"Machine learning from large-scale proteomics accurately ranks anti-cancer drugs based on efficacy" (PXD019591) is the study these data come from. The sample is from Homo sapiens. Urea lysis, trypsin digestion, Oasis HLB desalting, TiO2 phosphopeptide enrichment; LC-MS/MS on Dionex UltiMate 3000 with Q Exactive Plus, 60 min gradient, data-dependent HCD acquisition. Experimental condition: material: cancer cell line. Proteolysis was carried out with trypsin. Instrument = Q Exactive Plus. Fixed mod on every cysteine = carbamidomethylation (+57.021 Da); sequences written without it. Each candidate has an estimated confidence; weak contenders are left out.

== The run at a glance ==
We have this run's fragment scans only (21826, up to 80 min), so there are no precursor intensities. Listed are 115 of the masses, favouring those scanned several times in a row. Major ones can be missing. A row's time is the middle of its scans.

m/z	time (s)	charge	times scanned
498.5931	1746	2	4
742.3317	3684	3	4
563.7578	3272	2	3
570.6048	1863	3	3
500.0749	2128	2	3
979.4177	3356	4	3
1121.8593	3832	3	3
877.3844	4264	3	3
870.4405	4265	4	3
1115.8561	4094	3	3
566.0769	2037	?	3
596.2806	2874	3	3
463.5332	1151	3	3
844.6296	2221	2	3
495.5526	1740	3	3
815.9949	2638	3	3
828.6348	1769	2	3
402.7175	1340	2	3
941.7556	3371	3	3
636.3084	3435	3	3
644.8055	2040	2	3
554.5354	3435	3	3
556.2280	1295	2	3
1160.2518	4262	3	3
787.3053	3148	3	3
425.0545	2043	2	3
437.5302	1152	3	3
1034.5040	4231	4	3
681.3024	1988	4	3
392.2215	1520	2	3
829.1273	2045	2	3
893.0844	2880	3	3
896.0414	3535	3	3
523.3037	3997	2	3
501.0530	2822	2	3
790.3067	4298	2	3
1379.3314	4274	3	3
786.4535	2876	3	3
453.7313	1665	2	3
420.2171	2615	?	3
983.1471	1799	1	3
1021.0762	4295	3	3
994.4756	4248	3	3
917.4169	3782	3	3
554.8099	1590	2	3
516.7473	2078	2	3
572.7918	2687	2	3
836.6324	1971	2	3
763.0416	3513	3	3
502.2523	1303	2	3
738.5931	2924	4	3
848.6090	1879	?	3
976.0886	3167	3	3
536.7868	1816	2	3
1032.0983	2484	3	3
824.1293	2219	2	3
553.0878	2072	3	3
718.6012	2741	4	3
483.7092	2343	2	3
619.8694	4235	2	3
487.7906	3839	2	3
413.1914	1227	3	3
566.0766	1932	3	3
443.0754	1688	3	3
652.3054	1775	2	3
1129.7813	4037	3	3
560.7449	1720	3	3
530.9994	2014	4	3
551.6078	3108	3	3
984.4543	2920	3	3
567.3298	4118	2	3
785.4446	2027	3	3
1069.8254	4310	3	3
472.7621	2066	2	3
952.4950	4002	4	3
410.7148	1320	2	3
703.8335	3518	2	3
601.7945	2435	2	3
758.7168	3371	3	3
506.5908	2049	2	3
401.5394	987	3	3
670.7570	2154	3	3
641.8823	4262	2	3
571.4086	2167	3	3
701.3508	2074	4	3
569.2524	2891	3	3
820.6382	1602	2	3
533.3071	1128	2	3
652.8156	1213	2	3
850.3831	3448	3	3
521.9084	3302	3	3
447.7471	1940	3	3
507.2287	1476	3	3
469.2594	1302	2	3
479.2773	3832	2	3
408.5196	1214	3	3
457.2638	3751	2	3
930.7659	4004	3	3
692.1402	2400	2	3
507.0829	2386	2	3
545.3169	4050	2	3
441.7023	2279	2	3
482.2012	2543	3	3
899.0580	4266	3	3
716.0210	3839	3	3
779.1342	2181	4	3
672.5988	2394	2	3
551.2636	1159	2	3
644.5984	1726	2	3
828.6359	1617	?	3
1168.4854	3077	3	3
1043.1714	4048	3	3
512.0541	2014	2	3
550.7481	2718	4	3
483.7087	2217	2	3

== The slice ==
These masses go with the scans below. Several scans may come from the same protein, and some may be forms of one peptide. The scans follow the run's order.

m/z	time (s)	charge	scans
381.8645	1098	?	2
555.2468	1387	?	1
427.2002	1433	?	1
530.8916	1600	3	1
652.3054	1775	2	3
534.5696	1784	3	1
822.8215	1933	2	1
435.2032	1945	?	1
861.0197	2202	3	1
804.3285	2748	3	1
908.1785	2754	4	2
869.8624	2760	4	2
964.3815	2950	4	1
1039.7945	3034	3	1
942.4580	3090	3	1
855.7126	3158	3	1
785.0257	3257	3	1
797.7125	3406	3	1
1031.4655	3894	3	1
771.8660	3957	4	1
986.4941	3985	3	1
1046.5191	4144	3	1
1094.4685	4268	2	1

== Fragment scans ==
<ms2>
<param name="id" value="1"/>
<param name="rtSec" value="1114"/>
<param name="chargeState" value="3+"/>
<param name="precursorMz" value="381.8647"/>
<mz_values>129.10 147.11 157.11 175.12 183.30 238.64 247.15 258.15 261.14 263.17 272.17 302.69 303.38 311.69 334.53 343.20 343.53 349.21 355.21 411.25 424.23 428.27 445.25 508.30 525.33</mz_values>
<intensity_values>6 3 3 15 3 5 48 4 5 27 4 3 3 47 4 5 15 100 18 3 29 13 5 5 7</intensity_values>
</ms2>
Peak annotations:
175.12  y1
428.27  y3
525.33  y4
263.17  y4(2+)
311.69  y5(2+)
258.15  b2
355.21  b3
157.11  y1-H2O
411.25  y3-NH3
508.30  y4-NH3
445.25  y8-H3PO4(2+)
424.23  b4-H3PO4
261.14  b5-H3PO4(2+)
349.21  parent-H3PO4(3+)
Candidate: RTPS(ph)PPPRR 0.95
Source protein: Serine/arginine repetitive matrix protein 1 (SRRM1, Q8IYB3)

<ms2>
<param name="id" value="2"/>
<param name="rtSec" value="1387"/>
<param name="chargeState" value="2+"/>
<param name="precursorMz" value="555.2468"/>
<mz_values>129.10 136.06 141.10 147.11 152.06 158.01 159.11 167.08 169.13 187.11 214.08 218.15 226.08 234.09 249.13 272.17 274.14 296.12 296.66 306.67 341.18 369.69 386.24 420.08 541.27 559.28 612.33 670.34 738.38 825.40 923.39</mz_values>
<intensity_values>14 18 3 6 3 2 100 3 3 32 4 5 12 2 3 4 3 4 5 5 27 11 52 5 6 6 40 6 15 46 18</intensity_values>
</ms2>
Peak annotations:
147.11  y1
218.15  y2
386.24  y4
612.33  y6
306.67  y6(2+)
923.39  y9
187.11  b2
274.14  b3
129.10  y1-H2O
341.18  y7-H3PO4(2+)
738.38  y8-H3PO4
369.69  y8-H3PO4(2+)
825.40  y9-H3PO4
159.11  a2
Candidate: SVSGS(ph)PEPAAK 0.99
Source protein: Serine/arginine repetitive matrix protein 1 (SRRM1, Q8IYB3)

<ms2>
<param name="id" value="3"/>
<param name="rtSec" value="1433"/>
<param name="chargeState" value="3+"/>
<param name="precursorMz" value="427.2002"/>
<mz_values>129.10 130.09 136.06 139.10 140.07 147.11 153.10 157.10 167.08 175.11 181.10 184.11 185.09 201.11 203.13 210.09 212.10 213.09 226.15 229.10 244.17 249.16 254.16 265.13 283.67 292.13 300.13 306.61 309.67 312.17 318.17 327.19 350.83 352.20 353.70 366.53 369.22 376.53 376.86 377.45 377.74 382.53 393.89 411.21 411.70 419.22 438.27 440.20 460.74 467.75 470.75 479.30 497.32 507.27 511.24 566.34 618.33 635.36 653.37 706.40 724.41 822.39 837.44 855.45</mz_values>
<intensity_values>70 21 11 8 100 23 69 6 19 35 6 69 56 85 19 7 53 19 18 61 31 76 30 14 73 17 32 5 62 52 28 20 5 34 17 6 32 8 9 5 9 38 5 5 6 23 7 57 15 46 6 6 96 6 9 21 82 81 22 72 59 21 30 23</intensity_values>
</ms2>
Peak annotations:
147.11  y1
244.17  y2
497.32  y4
249.16  y4(2+)
822.39  y7
411.70  y7(2+)
350.83  y9(3+)
129.10  y1-H2O
130.09  y1-NH3
226.15  y2-H2O
566.34  y5-H3PO4
283.67  y5-H3PO4(2+)
653.37  y6-H3PO4
327.19  y6-H3PO4(2+)
724.41  y7-H3PO4
855.45  y8-H3PO4
212.10  b2-H2O
213.09  b2-NH3
440.20  b4-H2O
511.24  b5-H2O
Candidate: QTPMASS(ph)PRPK 0.99
Source protein: Heterochromatin protein 1-binding protein 3 (HP1BP3, Q5SSJ5)

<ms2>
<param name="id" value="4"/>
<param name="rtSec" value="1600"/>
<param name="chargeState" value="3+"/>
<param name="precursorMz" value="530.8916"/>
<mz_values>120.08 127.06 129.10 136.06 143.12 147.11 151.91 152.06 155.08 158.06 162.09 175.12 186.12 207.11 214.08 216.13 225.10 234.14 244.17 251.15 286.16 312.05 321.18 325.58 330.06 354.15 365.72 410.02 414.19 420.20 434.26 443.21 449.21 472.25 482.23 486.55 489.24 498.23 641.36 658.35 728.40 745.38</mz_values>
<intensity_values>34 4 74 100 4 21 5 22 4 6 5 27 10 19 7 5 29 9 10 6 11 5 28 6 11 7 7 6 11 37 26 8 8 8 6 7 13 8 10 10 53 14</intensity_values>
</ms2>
Peak annotations:
147.11  y1
234.14  y2
321.18  y3
434.26  y4
286.16  y5(2+)
658.35  y6
745.38  y7
129.10  y1-H2O
216.13  y2-H2O
489.24  y9-H3PO4(2+)
354.15  b3-H2O
207.11  a2
498.23  parent-H3PO4(3+)
120.08  Imm-F
Candidate: FSHSGS(ph)YSSHISSK 0.65; FS(ph)HSGSYSSHISSK 0.15; FSHS(ph)GSYSSHISSK 0.10; FSHSGSY(ph)SSHISSK 0.05
The site of the modification is ambiguous.
Source protein: Zinc finger E-box-binding homeobox 2 (ZEB2, O60315) (or a close relative)

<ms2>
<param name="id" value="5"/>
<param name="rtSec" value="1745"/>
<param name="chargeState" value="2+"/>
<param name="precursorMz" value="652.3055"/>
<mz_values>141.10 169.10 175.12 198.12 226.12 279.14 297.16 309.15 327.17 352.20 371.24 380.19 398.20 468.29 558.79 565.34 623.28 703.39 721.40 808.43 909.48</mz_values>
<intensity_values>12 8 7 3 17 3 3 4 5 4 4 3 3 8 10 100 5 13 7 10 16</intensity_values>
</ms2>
Peak annotations:
175.12  y1
371.24  y3
468.29  y4
565.34  y5
169.10  b2
297.16  b3
398.20  b4
721.40  y7-H3PO4
808.43  y8-H3PO4
909.48  y9-H3PO4
279.14  b3-H2O
380.19  b4-H2O
141.10  a2
198.12  int(PQ-CO)
226.12  int(PQ)
309.15  int(PQT-H2O)
327.17  int(PQT)
Candidate: APQTSSS(ph)PPPVR 0.60; APQTSS(ph)SPPPVR 0.30; APQTS(ph)SSPPPVR 0.05
The site of the modification is ambiguous.
Source protein: Serine/arginine repetitive matrix protein 1 (SRRM1, Q8IYB3)

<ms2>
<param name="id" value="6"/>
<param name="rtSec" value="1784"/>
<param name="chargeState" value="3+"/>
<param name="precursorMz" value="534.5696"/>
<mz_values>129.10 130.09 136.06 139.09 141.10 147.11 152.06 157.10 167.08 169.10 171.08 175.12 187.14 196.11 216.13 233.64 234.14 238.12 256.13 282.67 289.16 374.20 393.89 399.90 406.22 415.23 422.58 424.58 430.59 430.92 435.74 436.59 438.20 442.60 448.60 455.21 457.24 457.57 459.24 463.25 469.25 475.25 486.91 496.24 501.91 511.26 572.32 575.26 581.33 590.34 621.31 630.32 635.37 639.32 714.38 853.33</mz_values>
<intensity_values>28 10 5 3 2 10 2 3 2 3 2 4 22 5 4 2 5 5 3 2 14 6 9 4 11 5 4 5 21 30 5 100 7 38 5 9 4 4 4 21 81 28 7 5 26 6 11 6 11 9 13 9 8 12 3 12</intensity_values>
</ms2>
Peak annotations: no assignments
Candidate: no reliable match

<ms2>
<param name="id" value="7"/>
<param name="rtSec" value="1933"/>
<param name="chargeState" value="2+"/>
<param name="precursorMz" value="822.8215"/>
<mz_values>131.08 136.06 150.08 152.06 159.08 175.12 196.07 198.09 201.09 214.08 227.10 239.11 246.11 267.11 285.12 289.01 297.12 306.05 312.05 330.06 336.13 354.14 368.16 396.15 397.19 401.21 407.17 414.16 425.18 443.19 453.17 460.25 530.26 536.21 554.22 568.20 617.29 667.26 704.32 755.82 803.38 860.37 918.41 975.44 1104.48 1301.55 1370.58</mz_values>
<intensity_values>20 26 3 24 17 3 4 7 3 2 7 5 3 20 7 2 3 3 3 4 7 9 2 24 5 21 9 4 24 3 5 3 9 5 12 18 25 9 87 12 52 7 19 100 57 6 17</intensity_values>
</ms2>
Peak annotations:
401.21  y3
530.26  y4
617.29  y5
704.32  y6
803.38  y7
918.41  y8
975.44  y9
1104.48  y10
159.08  b2
246.11  b3
227.10  y2-H2O
1301.55  y13-H3PO4
443.19  b6-H3PO4
131.08  a2
201.09  int(AE)
Candidate: SASS(ph)GAEGDVSSEREP 0.95
Source protein: D-aminoacyl-tRNA deacylase 1 (DTD1, Q8TEA8)

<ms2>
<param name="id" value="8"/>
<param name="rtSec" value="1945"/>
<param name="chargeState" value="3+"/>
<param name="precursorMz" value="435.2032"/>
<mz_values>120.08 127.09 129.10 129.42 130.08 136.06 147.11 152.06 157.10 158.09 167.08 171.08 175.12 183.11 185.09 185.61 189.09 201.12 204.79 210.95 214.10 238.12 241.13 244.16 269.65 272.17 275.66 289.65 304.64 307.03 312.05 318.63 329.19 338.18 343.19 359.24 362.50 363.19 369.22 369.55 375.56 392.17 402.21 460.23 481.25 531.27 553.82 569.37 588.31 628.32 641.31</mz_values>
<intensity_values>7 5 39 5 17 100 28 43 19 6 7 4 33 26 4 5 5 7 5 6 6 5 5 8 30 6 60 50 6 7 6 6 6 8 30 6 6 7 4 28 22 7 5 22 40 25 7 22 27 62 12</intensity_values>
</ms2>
Peak annotations:
175.12  y1
272.17  y2
329.19  y3
460.23  y4
531.27  y5
628.32  y6
363.19  y7(2+)
158.09  y1-NH3
481.25  b5-H3PO4
241.13  b5-H3PO4(2+)
289.65  b6-H3PO4(2+)
338.18  b7-H3PO4(2+)
Candidate: SRGPT(ph)PPAMGPR 0.70; S(ph)RGPTPPAMGPR 0.25
The site of the modification is ambiguous.
Source protein: MAP7 domain-containing protein 1 (MAP7D1, Q3KQU3)

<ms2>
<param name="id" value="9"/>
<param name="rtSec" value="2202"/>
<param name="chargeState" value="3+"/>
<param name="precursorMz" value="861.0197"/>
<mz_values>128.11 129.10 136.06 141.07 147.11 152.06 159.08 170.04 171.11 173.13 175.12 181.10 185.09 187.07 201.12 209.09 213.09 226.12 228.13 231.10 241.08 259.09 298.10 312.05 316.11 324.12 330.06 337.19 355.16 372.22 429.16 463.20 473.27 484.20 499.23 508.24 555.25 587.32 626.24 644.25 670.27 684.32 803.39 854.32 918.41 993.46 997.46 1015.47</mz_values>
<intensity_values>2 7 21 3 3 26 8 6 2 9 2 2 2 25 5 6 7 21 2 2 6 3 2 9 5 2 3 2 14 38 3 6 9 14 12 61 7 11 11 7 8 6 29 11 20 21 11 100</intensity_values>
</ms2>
Peak annotations:
147.11  y1
372.22  y3
473.27  y4
587.32  y5
803.39  y7
918.41  y8
1015.47  y9
508.24  y9(2+)
201.12  b2
684.32  b6
129.10  y1-H2O
228.13  y4-H2O(2+)
997.46  y9-H2O
499.23  y9-H2O(2+)
173.13  a2
159.08  int(AD-CO)
185.09  int(PD-CO)
187.07  int(AD)
213.09  int(PD)
226.12  int(PQ)
231.10  int(EE-CO)
241.08  int(EE-H2O)
259.09  int(EE)
298.10  int(EAD-H2O)
316.11  int(EAD)
355.16  int(PQE)
429.16  int(EPDS)
484.20  int(PQEE)
644.25  int(PDSENT)
670.27  int(PQEEAD)
Candidate: VTPQEEADS(ph)DVGEEPDSENTPQK 0.90
Source protein: FYVE, RhoGEF and PH domain-containing protein 3 (FGD3, Q5JSP0)

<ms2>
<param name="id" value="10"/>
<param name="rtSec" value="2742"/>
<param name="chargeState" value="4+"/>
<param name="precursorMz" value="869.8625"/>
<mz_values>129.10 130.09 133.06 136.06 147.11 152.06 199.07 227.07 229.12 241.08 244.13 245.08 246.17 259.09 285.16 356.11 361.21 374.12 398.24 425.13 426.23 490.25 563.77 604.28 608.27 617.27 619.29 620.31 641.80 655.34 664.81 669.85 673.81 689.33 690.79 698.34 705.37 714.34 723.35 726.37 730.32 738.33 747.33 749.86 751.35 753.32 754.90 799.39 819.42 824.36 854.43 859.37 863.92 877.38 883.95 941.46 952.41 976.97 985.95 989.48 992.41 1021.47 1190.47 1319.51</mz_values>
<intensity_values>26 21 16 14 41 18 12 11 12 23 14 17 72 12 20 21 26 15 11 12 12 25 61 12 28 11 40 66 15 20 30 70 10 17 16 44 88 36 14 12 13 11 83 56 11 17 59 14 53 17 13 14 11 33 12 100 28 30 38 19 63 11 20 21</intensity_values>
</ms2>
Peak annotations: no assignments
Candidate: no confident match

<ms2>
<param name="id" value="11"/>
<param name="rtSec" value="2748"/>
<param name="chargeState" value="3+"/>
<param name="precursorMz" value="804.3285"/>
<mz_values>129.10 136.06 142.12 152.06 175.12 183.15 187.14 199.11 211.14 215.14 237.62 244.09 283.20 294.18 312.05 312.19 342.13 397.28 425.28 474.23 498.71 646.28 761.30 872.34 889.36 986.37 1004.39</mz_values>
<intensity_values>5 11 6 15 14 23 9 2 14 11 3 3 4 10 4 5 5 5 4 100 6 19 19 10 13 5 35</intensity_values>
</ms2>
Peak annotations:
175.12  y1
474.23  y4
237.62  y4(2+)
646.28  y6
761.30  y7
889.36  y8
1004.39  y9
215.14  b2
312.19  b3
425.28  b4
872.34  y8-NH3
986.37  y9-H2O
294.18  b3-H2O
187.14  a2
397.28  a4
183.15  int(PL-CO)
199.11  int(TP)
211.14  int(PL)
244.09  int(DQ)
342.13  int(PED)
Candidate: LTPLPEDNS(ph)M(ox)NVDQDGDPSDR 0.90
Source protein: DNA-dependent protein kinase catalytic subunit (PRKDC, P78527)

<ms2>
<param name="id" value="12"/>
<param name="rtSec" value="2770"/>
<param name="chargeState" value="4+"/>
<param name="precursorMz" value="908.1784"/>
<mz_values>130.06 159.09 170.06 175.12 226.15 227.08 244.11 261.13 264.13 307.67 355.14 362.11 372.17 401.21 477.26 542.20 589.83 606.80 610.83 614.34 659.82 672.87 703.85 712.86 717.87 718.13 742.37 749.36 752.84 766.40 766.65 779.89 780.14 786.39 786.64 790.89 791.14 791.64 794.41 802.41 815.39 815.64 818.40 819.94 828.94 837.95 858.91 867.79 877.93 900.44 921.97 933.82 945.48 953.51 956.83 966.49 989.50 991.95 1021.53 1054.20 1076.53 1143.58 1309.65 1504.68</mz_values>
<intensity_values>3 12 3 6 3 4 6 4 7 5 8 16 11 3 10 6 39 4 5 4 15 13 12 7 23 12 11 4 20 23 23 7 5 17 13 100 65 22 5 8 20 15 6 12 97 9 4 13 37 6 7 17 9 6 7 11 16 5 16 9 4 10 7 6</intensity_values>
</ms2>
Peak annotations:
175.12  y1
401.21  y3
614.34  y5
307.67  y5(2+)
953.51  y8
477.26  y8(2+)
589.83  y10(2+)
877.93  y15(2+)
900.44  y24(3+)
966.49  y26(3+)
815.39  y29(4+)
244.11  b2
372.17  b3
672.87  y12-H3PO4(2+)
712.86  y12-H2O(2+)
828.94  y15-H3PO4(2+)
921.97  y17-H3PO4(2+)
1076.53  y20-H3PO4(2+)
355.14  b3-NH3
362.11  int(PPS(ph))
159.09  Imm-W
815.64  y29(4+) iso1
Candidate: WGQPPS(ph)PTPVPRPPDADPNTPS(ph)PKPLEGRPER 0.60; WGQPPSPT(ph)PVPRPPDADPNTPS(ph)PKPLEGRPER 0.30
The site of the modification is ambiguous.
Source protein: Chromodomain-helicase-DNA-binding protein 4 (CHD4, Q14839)

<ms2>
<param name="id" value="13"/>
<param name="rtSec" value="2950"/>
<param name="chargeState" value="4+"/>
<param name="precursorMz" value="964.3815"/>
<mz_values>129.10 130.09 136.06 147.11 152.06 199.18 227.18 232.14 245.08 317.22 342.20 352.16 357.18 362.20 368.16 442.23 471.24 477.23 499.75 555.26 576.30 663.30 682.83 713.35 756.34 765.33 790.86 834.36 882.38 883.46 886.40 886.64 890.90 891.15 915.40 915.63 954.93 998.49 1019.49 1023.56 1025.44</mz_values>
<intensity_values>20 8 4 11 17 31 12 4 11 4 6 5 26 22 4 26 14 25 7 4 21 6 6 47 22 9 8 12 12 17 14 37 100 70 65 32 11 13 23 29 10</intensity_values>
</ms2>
Peak annotations:
147.11  y1
362.20  y3
477.23  y4
576.30  y5
713.35  y6
357.18  y6(2+)
883.46  y8
442.23  y8(2+)
998.49  y9
499.75  y9(2+)
227.18  b2
342.20  b3
471.24  b4
756.34  b13(2+)
129.10  y1-H2O
130.09  y1-NH3
555.26  y10-H2O(2+)
663.30  y12-H3PO4(2+)
790.86  b14-H3PO4(2+)
954.93  b17-H3PO4(2+)
199.18  a2
245.08  int(DE)
352.16  int(HVD)
368.16  int(THE)
Candidate: ILDELDKDDSTHES(ph)LSQES(ph)ES(ph)EEDGIHVDSQK 0.20; ILDELDKDDSTHESLS(ph)QES(ph)ES(ph)EEDGIHVDSQK 0.15; ILDELDKDDSTHES(ph)LS(ph)QESES(ph)EEDGIHVDSQK 0.15; ILDELDKDDS(ph)THESLSQES(ph)ES(ph)EEDGIHVDSQK 0.10
The site of the modification is ambiguous.
Source protein: RNA polymerase II-associated protein 3 (RPAP3, Q9H6T3), if the peptide is right

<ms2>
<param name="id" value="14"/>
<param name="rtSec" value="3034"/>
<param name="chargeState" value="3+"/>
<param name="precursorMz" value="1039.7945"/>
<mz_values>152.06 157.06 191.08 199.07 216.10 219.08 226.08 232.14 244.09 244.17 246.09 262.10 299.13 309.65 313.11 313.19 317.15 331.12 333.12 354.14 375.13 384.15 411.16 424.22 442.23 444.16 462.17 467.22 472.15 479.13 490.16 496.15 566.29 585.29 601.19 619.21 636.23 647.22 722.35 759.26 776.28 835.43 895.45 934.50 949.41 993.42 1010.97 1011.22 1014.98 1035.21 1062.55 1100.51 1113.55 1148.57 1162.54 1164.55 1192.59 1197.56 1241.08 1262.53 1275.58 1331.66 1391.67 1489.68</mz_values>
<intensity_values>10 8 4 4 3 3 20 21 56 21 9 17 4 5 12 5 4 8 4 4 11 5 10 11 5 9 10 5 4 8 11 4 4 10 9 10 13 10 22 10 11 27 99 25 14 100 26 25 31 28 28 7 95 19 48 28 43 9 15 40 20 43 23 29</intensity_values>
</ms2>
Peak annotations: no assignments
Candidate: unknown

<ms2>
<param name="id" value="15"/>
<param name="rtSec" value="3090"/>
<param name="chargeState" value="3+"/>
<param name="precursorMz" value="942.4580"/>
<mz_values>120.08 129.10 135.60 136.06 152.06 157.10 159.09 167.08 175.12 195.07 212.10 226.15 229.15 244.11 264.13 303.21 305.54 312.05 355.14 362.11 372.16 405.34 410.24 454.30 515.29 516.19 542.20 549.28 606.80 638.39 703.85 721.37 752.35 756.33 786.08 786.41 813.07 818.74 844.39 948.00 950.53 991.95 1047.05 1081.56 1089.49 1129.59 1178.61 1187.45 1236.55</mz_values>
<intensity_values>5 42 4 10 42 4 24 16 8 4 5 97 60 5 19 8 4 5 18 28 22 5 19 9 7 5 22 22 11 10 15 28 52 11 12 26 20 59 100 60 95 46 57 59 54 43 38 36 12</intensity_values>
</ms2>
Peak annotations:
229.15  y2
454.30  y4
638.39  y6
950.53  y9
948.00  y18(2+)
1047.05  y20(2+)
818.74  y23(3+)
244.11  b2
372.16  b3
1081.56  y21-H3PO4(2+)
1178.61  y23-H3PO4(2+)
355.14  b3-NH3
362.11  int(PPS(ph))
410.24  int(PSPK)
159.09  Imm-W
Candidate: WGQPPS(ph)PTPVPRPPDADPNTPSPKPL 0.85
Source protein: Chromodomain-helicase-DNA-binding protein 4 (CHD4, Q14839)

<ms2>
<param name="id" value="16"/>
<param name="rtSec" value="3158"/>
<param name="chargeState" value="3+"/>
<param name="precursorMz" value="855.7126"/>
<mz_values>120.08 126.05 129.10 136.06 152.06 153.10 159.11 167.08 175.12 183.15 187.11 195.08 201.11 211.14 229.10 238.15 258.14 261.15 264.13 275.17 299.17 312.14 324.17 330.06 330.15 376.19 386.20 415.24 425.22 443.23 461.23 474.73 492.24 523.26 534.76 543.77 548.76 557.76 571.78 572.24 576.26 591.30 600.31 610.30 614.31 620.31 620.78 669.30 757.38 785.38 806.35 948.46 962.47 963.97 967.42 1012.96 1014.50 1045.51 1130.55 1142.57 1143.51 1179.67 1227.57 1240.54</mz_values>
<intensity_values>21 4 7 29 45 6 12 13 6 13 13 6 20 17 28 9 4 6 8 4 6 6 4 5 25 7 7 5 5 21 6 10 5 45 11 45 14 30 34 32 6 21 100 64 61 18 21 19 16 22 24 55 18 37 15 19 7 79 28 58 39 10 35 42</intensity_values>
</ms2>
Peak annotations:
175.12  y1
376.19  y3
610.30  y5
1143.51  y10
572.24  y10(2+)
1240.54  y11
620.78  y11(2+)
669.30  y12(2+)
211.14  b2
443.23  b4
962.47  b9
948.46  y9-H3PO4
474.73  y9-H3PO4(2+)
1045.51  y10-H3PO4
523.26  y10-H3PO4(2+)
1142.57  y11-H3PO4
571.78  y11-H3PO4(2+)
620.31  y12-H3PO4(2+)
1012.96  y19-H3PO4(2+)
324.17  b3-H2O
425.22  b4-H2O
1130.55  b11-H3PO4
183.15  a2
415.24  a4
229.10  int(PM)
312.14  int(PMT-H2O)
330.15  int(PMT)
120.08  Imm-F
Candidate: IPMTPTSSFVS(ph)PPPPTAS(ph)PHSNR 0.70; IPMTPTSSFVS(ph)PPPPT(ph)ASPHSNR 0.10
The site of the modification is ambiguous.
Source protein: Interferon regulatory factor 2-binding protein 2 (IRF2BP2, Q7Z5L9), if the peptide is right

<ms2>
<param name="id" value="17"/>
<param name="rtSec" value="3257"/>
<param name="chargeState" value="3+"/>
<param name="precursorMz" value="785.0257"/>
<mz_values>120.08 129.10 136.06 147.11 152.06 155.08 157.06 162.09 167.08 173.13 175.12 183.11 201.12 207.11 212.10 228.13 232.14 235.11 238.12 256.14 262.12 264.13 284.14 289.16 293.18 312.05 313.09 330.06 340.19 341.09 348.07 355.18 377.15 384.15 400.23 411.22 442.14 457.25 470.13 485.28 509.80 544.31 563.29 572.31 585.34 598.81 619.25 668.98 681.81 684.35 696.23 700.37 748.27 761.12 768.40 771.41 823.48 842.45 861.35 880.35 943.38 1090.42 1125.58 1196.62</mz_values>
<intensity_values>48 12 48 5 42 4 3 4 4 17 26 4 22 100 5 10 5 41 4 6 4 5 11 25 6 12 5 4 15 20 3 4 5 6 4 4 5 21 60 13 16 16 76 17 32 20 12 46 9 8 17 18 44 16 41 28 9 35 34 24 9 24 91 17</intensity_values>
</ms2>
Peak annotations:
175.12  y1
400.23  y3
457.25  y4
585.34  y5
293.18  y5(2+)
700.37  y6
771.41  y7
842.45  y8
1125.58  y10
563.29  y10(2+)
1196.62  y11
598.81  y11(2+)
768.40  y14(2+)
668.98  y17(3+)
235.11  b2
207.11  a2
155.08  int(GP)
212.10  int(NP)
256.14  int(PW-CO)
262.12  int(FN)
284.14  int(PW)
313.09  int(PY(ph)-CO)
340.19  int(PEL)
341.09  int(PY(ph))
355.18  int(APW)
411.22  int(PELA)
470.13  int(PY(ph)E)
696.23  int(PY(ph)EPE)
120.08  Imm-F
Candidate: SFNPY(ph)EPELAPWAADKGPQR 0.95; S(ph)FNPYEPELAPWAADKGPQR 0.05
The site of the modification is ambiguous.
Source protein: Tyrosine-protein kinase SYK (SYK, P43405)

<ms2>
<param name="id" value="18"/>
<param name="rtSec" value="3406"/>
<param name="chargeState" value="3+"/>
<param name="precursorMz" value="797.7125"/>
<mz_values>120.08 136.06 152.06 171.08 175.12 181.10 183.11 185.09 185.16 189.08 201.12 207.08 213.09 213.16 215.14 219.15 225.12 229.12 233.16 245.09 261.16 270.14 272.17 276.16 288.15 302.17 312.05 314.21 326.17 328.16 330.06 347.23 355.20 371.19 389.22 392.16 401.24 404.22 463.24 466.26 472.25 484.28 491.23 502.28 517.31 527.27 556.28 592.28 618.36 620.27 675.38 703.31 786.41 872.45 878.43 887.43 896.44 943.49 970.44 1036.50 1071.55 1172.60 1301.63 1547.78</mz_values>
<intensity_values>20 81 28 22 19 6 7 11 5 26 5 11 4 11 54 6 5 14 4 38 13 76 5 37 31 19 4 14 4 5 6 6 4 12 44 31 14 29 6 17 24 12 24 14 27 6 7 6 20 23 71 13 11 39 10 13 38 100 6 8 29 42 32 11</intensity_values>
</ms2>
Peak annotations:
175.12  y1
276.16  y2
404.22  y3
517.31  y4
618.36  y5
675.38  y6
970.44  y8
189.08  b2
288.15  b3
401.24  b4
502.28  b5
786.41  y7-NH3
872.45  y8-H3PO4
943.49  y9-H3PO4
472.25  y9-H3PO4(2+)
1071.55  y10-H3PO4
1172.60  y11-H3PO4
1301.63  y12-H3PO4
1547.78  y14-H3PO4
896.44  y16-H3PO4(2+)
171.08  b2-H2O
270.14  b3-H2O
484.28  b5-H2O
183.11  int(TV-H2O)
185.16  int(VL-CO)
201.12  int(TV)
213.16  int(VL)
215.14  int(LT)
229.12  int(VE)
245.09  int(PM(ox))
314.21  int(TVL)
392.16  int(PM(ox)F)
620.27  int(PM(ox)FVE)
120.08  Imm-F
Candidate: STVLTPM(ox)FVETQAS(ph)QGTLQTR 0.99
Source protein: DNA-dependent protein kinase catalytic subunit (PRKDC, P78527)

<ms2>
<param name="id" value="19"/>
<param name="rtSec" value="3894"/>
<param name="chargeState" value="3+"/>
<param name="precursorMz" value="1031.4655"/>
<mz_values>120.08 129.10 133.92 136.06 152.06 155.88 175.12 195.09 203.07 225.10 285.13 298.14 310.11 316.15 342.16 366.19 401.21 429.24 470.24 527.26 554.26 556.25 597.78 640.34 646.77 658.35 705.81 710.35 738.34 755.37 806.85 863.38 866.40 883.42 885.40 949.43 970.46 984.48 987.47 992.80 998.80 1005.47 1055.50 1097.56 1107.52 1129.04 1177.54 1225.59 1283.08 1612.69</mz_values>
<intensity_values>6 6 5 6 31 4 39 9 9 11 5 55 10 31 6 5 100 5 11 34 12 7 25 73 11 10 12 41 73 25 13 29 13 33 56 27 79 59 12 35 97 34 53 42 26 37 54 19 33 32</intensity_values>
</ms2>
Peak annotations:
175.12  y1
401.21  y3
646.77  y11(2+)
203.07  b2
316.15  b3
429.24  b4
738.34  b7
885.40  b8
984.48  b9
1097.56  b10
470.24  y4-H3PO4
527.26  y5-H3PO4
640.34  y6-H3PO4
755.37  y7-H3PO4
883.42  y8-H3PO4
970.46  y9-H3PO4
1107.52  y10-H3PO4
554.26  y10-H3PO4(2+)
597.78  y11-H3PO4(2+)
705.81  y13-H3PO4(2+)
1612.69  y15-H3PO4
806.85  y15-H3PO4(2+)
863.38  y16-H3PO4(2+)
949.43  y18-H3PO4(2+)
1055.50  y20-H3PO4(2+)
1129.04  y21-H3PO4(2+)
298.14  b3-H2O
1225.59  b23-H2O(2+)
998.80  parent-H3PO4(3+)
195.09  int(GH)
225.10  int(SH)
285.13  int(HF)
310.11  int(DGH)
342.16  int(GHF)
120.08  Imm-F
Candidate: DSLLDGHFVLATLSDTDSHSQDLGS(ph)PER 0.99
Source protein: Cell cycle checkpoint control protein RAD9A (RAD9A, Q99638)

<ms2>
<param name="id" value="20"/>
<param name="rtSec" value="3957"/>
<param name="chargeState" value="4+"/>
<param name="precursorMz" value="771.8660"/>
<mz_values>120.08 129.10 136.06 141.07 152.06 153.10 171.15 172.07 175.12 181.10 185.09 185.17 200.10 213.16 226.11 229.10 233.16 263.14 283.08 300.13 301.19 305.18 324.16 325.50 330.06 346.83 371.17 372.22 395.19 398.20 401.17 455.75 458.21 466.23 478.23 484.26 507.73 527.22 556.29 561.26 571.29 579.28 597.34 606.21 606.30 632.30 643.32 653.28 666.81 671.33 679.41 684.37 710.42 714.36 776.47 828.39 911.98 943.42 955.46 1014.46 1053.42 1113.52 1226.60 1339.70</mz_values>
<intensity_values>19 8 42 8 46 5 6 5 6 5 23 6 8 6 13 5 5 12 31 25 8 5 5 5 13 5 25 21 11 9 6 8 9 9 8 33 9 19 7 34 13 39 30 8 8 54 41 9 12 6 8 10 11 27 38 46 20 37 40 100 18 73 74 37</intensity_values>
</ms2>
Peak annotations:
305.18  y3
643.32  y7
714.36  y8
828.39  y9
943.42  y10
1014.46  y11
507.73  y11(2+)
1113.52  y12
1226.60  y13
1339.70  y14
911.98  y19(2+)
606.21  b5
129.10  y1-H2O
185.09  b2-H3PO4
579.28  b6-H3PO4
172.07  int(NG)
185.17  int(LV-CO)
200.10  int(AQ)
213.16  int(LV)
229.10  int(PM)
300.13  int(PMA)
324.16  int(PPE)
371.17  int(PMAA)
395.19  int(PPEA)
466.23  int(PPEAA)
484.26  int(PMAAL)
597.34  int(PMAALI)
Candidate: TT(ph)PPEAAQNGQSPMAALILVADNAGGSHASK 0.55; TTPPEAAQNGQS(ph)PMAALILVADNAGGSHASK 0.30; T(ph)TPPEAAQNGQSPMAALILVADNAGGSHASK 0.05
The site of the modification is ambiguous.
Source protein: Interferon regulatory factor 2-binding protein 2 (IRF2BP2, Q7Z5L9)

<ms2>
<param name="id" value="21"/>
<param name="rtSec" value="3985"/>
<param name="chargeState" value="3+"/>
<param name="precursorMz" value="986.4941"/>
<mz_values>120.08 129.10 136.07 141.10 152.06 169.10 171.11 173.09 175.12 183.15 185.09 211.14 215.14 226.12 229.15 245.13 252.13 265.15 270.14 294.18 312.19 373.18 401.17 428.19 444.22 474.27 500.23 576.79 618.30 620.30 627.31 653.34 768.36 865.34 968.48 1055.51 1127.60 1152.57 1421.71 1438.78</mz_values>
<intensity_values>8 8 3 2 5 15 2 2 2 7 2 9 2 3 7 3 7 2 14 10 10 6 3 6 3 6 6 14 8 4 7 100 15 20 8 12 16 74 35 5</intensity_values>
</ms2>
Peak annotations:
175.12  y1
653.34  y5
768.36  y6
968.48  y8
1055.51  y9
1152.57  y10
576.79  y10(2+)
627.31  y11(2+)
1421.71  y13
245.13  y2-NH3
618.30  y11-H2O(2+)
1127.60  b11-H3PO4
1438.78  b14-H3PO4
141.10  int(PA-CO)
169.10  int(PA)
173.09  int(AT)
183.15  int(PL-CO)
185.09  int(PS)
211.14  int(PL)
215.14  int(LT)
252.13  int(TPA-H2O)
270.14  int(TPA)
294.18  int(PLT-H2O)
312.19  int(PLT)
500.23  int(PSSLD)
120.08  Imm-F
Candidate: IKDEPPPLS(ph)PAPLTPATPSSLDPFFSR 0.80; IKDEPPPLSPAPLT(ph)PATPSSLDPFFSR 0.10
The site of the modification is ambiguous.
Source protein: E3 ubiquitin-protein ligase HUWE1 (HUWE1, Q7Z6Z7)

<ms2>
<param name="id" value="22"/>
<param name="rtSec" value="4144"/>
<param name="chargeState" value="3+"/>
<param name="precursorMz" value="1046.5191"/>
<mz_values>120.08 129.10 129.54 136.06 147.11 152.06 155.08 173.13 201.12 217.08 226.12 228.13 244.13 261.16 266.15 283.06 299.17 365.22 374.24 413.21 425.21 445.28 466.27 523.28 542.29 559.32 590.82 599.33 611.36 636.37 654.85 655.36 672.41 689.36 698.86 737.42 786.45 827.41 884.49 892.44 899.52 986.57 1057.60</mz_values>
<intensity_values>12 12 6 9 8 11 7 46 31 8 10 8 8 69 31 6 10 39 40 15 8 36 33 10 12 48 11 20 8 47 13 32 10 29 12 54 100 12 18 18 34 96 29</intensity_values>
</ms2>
Peak annotations:
147.11  y1
261.16  y2
374.24  y3
445.28  y4
559.32  y5
672.41  y6
786.45  y7
899.52  y8
986.57  y9
1057.60  y10
201.12  b2
466.27  b5
129.10  y1-H2O
244.13  y2-NH3
542.29  y5-NH3
173.13  a2
228.13  int(IN)
266.15  int(PPA)
299.17  int(LNA)
365.22  int(VPPA)
413.21  int(NLNA)
523.28  int(PPAVTG)
120.08  Imm-F
Candidate: TVPPAVTGITFLSGGQS(ph)EEEASINLNAINK 0.30; TVPPAVTGITFLS(ph)GGQSEEEASINLNAINK 0.20; TVPPAVT(ph)GITFLSGGQSEEEASINLNAINK 0.20; TVPPAVTGIT(ph)FLSGGQSEEEASINLNAINK 0.15
The site of the modification is ambiguous.
Source protein: Fructose-bisphosphate aldolase A (ALDOA, P04075)

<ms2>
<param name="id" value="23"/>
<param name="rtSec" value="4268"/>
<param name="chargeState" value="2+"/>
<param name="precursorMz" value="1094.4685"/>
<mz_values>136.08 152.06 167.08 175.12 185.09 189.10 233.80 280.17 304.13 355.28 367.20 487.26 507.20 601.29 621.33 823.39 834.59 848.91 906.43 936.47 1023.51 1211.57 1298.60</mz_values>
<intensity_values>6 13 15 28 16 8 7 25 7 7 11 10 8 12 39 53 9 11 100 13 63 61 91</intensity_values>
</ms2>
Peak annotations:
175.12  y1
621.33  y5
823.39  y7
936.47  y8
1023.51  y9
1211.57  y11
1298.60  y12
906.43  y17-H3PO4(2+)
167.08  int(PS-H2O)
185.09  int(PS)
136.08  Imm-Y
Candidate: YDPSIS(ph)FSGMSLSDTMTLR 0.55; YDPS(ph)ISFSGMSLSDTMTLR 0.35
The site of the modification is ambiguous.
Source protein: Beta/gamma crystallin domain-containing protein 1 (CRYBG1, Q9Y4K1)

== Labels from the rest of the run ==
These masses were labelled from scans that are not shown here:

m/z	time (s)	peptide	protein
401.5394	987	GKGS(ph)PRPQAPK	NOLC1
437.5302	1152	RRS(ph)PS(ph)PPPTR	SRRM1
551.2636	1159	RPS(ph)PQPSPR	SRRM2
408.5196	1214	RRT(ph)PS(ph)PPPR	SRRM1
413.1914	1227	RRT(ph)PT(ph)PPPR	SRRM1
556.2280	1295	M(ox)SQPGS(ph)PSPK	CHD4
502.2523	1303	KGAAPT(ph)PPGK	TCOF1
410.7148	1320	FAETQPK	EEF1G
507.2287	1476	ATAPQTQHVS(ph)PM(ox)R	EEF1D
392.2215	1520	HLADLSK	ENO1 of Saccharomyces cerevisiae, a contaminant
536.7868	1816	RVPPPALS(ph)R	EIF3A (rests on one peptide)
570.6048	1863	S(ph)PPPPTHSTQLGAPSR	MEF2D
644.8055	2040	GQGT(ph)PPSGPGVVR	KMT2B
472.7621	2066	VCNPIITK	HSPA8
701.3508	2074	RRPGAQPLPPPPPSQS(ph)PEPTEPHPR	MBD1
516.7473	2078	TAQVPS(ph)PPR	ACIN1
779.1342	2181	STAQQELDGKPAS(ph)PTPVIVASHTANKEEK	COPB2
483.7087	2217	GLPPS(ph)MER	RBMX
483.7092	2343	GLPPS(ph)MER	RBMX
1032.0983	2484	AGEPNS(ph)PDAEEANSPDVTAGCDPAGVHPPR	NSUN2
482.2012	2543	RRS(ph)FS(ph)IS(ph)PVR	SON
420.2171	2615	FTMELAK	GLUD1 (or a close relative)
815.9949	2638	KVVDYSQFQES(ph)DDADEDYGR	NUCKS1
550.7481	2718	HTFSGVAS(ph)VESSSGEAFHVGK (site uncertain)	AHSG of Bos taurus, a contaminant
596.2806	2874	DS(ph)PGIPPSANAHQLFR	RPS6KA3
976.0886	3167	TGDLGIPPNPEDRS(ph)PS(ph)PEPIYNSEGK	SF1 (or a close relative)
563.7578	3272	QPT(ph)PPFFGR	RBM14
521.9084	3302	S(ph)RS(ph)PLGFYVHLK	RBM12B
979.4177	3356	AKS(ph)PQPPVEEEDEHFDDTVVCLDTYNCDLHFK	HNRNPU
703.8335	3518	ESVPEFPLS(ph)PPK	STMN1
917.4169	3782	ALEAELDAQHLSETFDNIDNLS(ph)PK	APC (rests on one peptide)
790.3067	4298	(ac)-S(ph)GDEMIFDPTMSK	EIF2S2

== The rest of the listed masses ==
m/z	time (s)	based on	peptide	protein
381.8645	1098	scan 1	RTPS(ph)PPPRR	SRRM1
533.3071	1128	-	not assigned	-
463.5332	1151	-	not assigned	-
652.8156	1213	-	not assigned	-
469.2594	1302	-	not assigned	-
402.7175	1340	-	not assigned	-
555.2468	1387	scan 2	SVSGS(ph)PEPAAK	SRRM1
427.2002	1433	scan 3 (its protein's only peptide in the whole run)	QTPMASS(ph)PRPK	HP1BP3 (rests on one peptide)
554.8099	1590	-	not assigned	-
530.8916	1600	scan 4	FSHSGS(ph)YSSHISSK (site uncertain)	ZEB2 (or a close relative)
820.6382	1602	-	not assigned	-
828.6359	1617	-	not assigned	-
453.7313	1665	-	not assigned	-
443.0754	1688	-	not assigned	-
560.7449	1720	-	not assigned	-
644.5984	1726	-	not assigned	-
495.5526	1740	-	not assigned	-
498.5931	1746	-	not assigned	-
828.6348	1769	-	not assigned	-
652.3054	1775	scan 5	APQTSSS(ph)PPPVR (site uncertain)	SRRM1
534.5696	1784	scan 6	not assigned	-
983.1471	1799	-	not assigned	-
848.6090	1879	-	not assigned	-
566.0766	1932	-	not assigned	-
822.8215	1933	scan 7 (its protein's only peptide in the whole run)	SASS(ph)GAEGDVSSEREP	DTD1 (rests on one peptide)
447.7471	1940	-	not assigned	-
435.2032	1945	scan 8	SRGPT(ph)PPAMGPR (site uncertain)	MAP7D1
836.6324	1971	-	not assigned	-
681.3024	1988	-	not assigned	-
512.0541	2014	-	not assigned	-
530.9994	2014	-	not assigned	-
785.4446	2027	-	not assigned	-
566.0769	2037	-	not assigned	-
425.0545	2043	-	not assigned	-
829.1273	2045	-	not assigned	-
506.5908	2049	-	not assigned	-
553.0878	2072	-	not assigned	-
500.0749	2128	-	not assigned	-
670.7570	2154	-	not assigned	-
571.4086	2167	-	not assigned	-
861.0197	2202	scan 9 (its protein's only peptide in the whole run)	VTPQEEADS(ph)DVGEEPDSENTPQK	FGD3 (rests on one peptide)
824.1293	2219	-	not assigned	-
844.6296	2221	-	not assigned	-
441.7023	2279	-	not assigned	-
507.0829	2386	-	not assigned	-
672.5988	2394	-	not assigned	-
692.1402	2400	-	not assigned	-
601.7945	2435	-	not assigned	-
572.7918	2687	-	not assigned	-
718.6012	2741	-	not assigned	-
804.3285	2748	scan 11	LTPLPEDNS(ph)M(ox)NVDQDGDPSDR	PRKDC
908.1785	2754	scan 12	WGQPPS(ph)PTPVPRPPDADPNTPS(ph)PKPLEGRPER (site uncertain)	CHD4
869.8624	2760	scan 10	not assigned	-
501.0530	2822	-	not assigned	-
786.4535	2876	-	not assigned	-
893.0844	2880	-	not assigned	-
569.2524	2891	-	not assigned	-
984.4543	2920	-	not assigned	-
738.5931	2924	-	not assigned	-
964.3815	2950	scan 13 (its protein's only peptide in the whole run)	ILDELDKDDSTHES(ph)LSQES(ph)ES(ph)EEDGIHVDSQK (only a guess)	RPAP3, if the peptide is right (rests on one peptide)
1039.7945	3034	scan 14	not assigned	-
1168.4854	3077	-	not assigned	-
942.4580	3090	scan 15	WGQPPS(ph)PTPVPRPPDADPNTPSPKPL	CHD4
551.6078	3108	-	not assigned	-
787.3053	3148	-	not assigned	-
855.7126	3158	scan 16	IPMTPTSSFVS(ph)PPPPTAS(ph)PHSNR (uncertain)	IRF2BP2, if the peptide is right
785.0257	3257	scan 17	SFNPY(ph)EPELAPWAADKGPQR (site uncertain)	SYK
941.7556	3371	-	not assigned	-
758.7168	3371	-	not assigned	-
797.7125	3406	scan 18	STVLTPM(ox)FVETQAS(ph)QGTLQTR	PRKDC
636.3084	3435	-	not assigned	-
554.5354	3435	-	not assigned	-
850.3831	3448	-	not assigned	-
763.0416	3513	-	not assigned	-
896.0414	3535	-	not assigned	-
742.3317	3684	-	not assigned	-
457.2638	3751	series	likely a PEG-type polymer or detergent, in a series with steps of C2H4O	-
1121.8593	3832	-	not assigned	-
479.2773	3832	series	likely a PEG-type polymer or detergent, in a series with steps of C2H4O	-
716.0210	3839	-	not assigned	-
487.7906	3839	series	likely a PEG-type polymer or detergent, in a series with steps of C2H4O	-
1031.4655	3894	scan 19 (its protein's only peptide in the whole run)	DSLLDGHFVLATLSDTDSHSQDLGS(ph)PER	RAD9A (rests on one peptide)
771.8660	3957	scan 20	TT(ph)PPEAAQNGQSPMAALILVADNAGGSHASK (site uncertain)	IRF2BP2
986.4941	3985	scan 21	IKDEPPPLS(ph)PAPLTPATPSSLDPFFSR (site uncertain)	HUWE1
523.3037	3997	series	likely a PEG-type polymer or detergent, in a series with steps of C2H4O	-
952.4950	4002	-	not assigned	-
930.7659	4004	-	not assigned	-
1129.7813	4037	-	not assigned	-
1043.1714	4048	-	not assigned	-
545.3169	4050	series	likely a PEG-type polymer or detergent, in a series with steps of C2H4O	-
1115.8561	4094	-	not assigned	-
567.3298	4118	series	likely a PEG-type polymer or detergent, in a series with steps of C2H4O	-
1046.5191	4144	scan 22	TVPPAVTGITFLSGGQS(ph)EEEASINLNAINK (site uncertain)	ALDOA
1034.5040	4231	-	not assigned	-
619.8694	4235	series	likely a PEG-type polymer or detergent, in a series with steps of C2H4O	-
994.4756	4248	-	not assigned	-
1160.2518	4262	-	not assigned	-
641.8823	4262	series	likely a PEG-type polymer or detergent, in a series with steps of C2H4O	-
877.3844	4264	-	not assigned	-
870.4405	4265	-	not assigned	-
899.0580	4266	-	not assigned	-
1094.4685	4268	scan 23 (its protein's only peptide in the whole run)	YDPSIS(ph)FSGMSLSDTMTLR (site uncertain)	CRYBG1 (rests on one peptide)
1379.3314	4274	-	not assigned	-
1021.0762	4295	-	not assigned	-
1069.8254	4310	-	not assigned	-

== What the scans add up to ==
- Scans 1, 2 and 5: 3 peptides of Serine/arginine repetitive matrix protein 1 (SRRM1, Q8IYB3). These scans cover residues 580-588, 690-701 and 752-762 of its 904 residues.
- Scans 11 and 18: 2 peptides of DNA-dependent protein kinase catalytic subunit (PRKDC, P78527). These scans cover residues 2599-2619 and 3197-3217 of its 4128 residues.
- Scans 12 and 15: 2 peptides of Chromodomain-helicase-DNA-binding protein 4 (CHD4, Q14839). These scans cover residues 510-541 of its 1912 residues.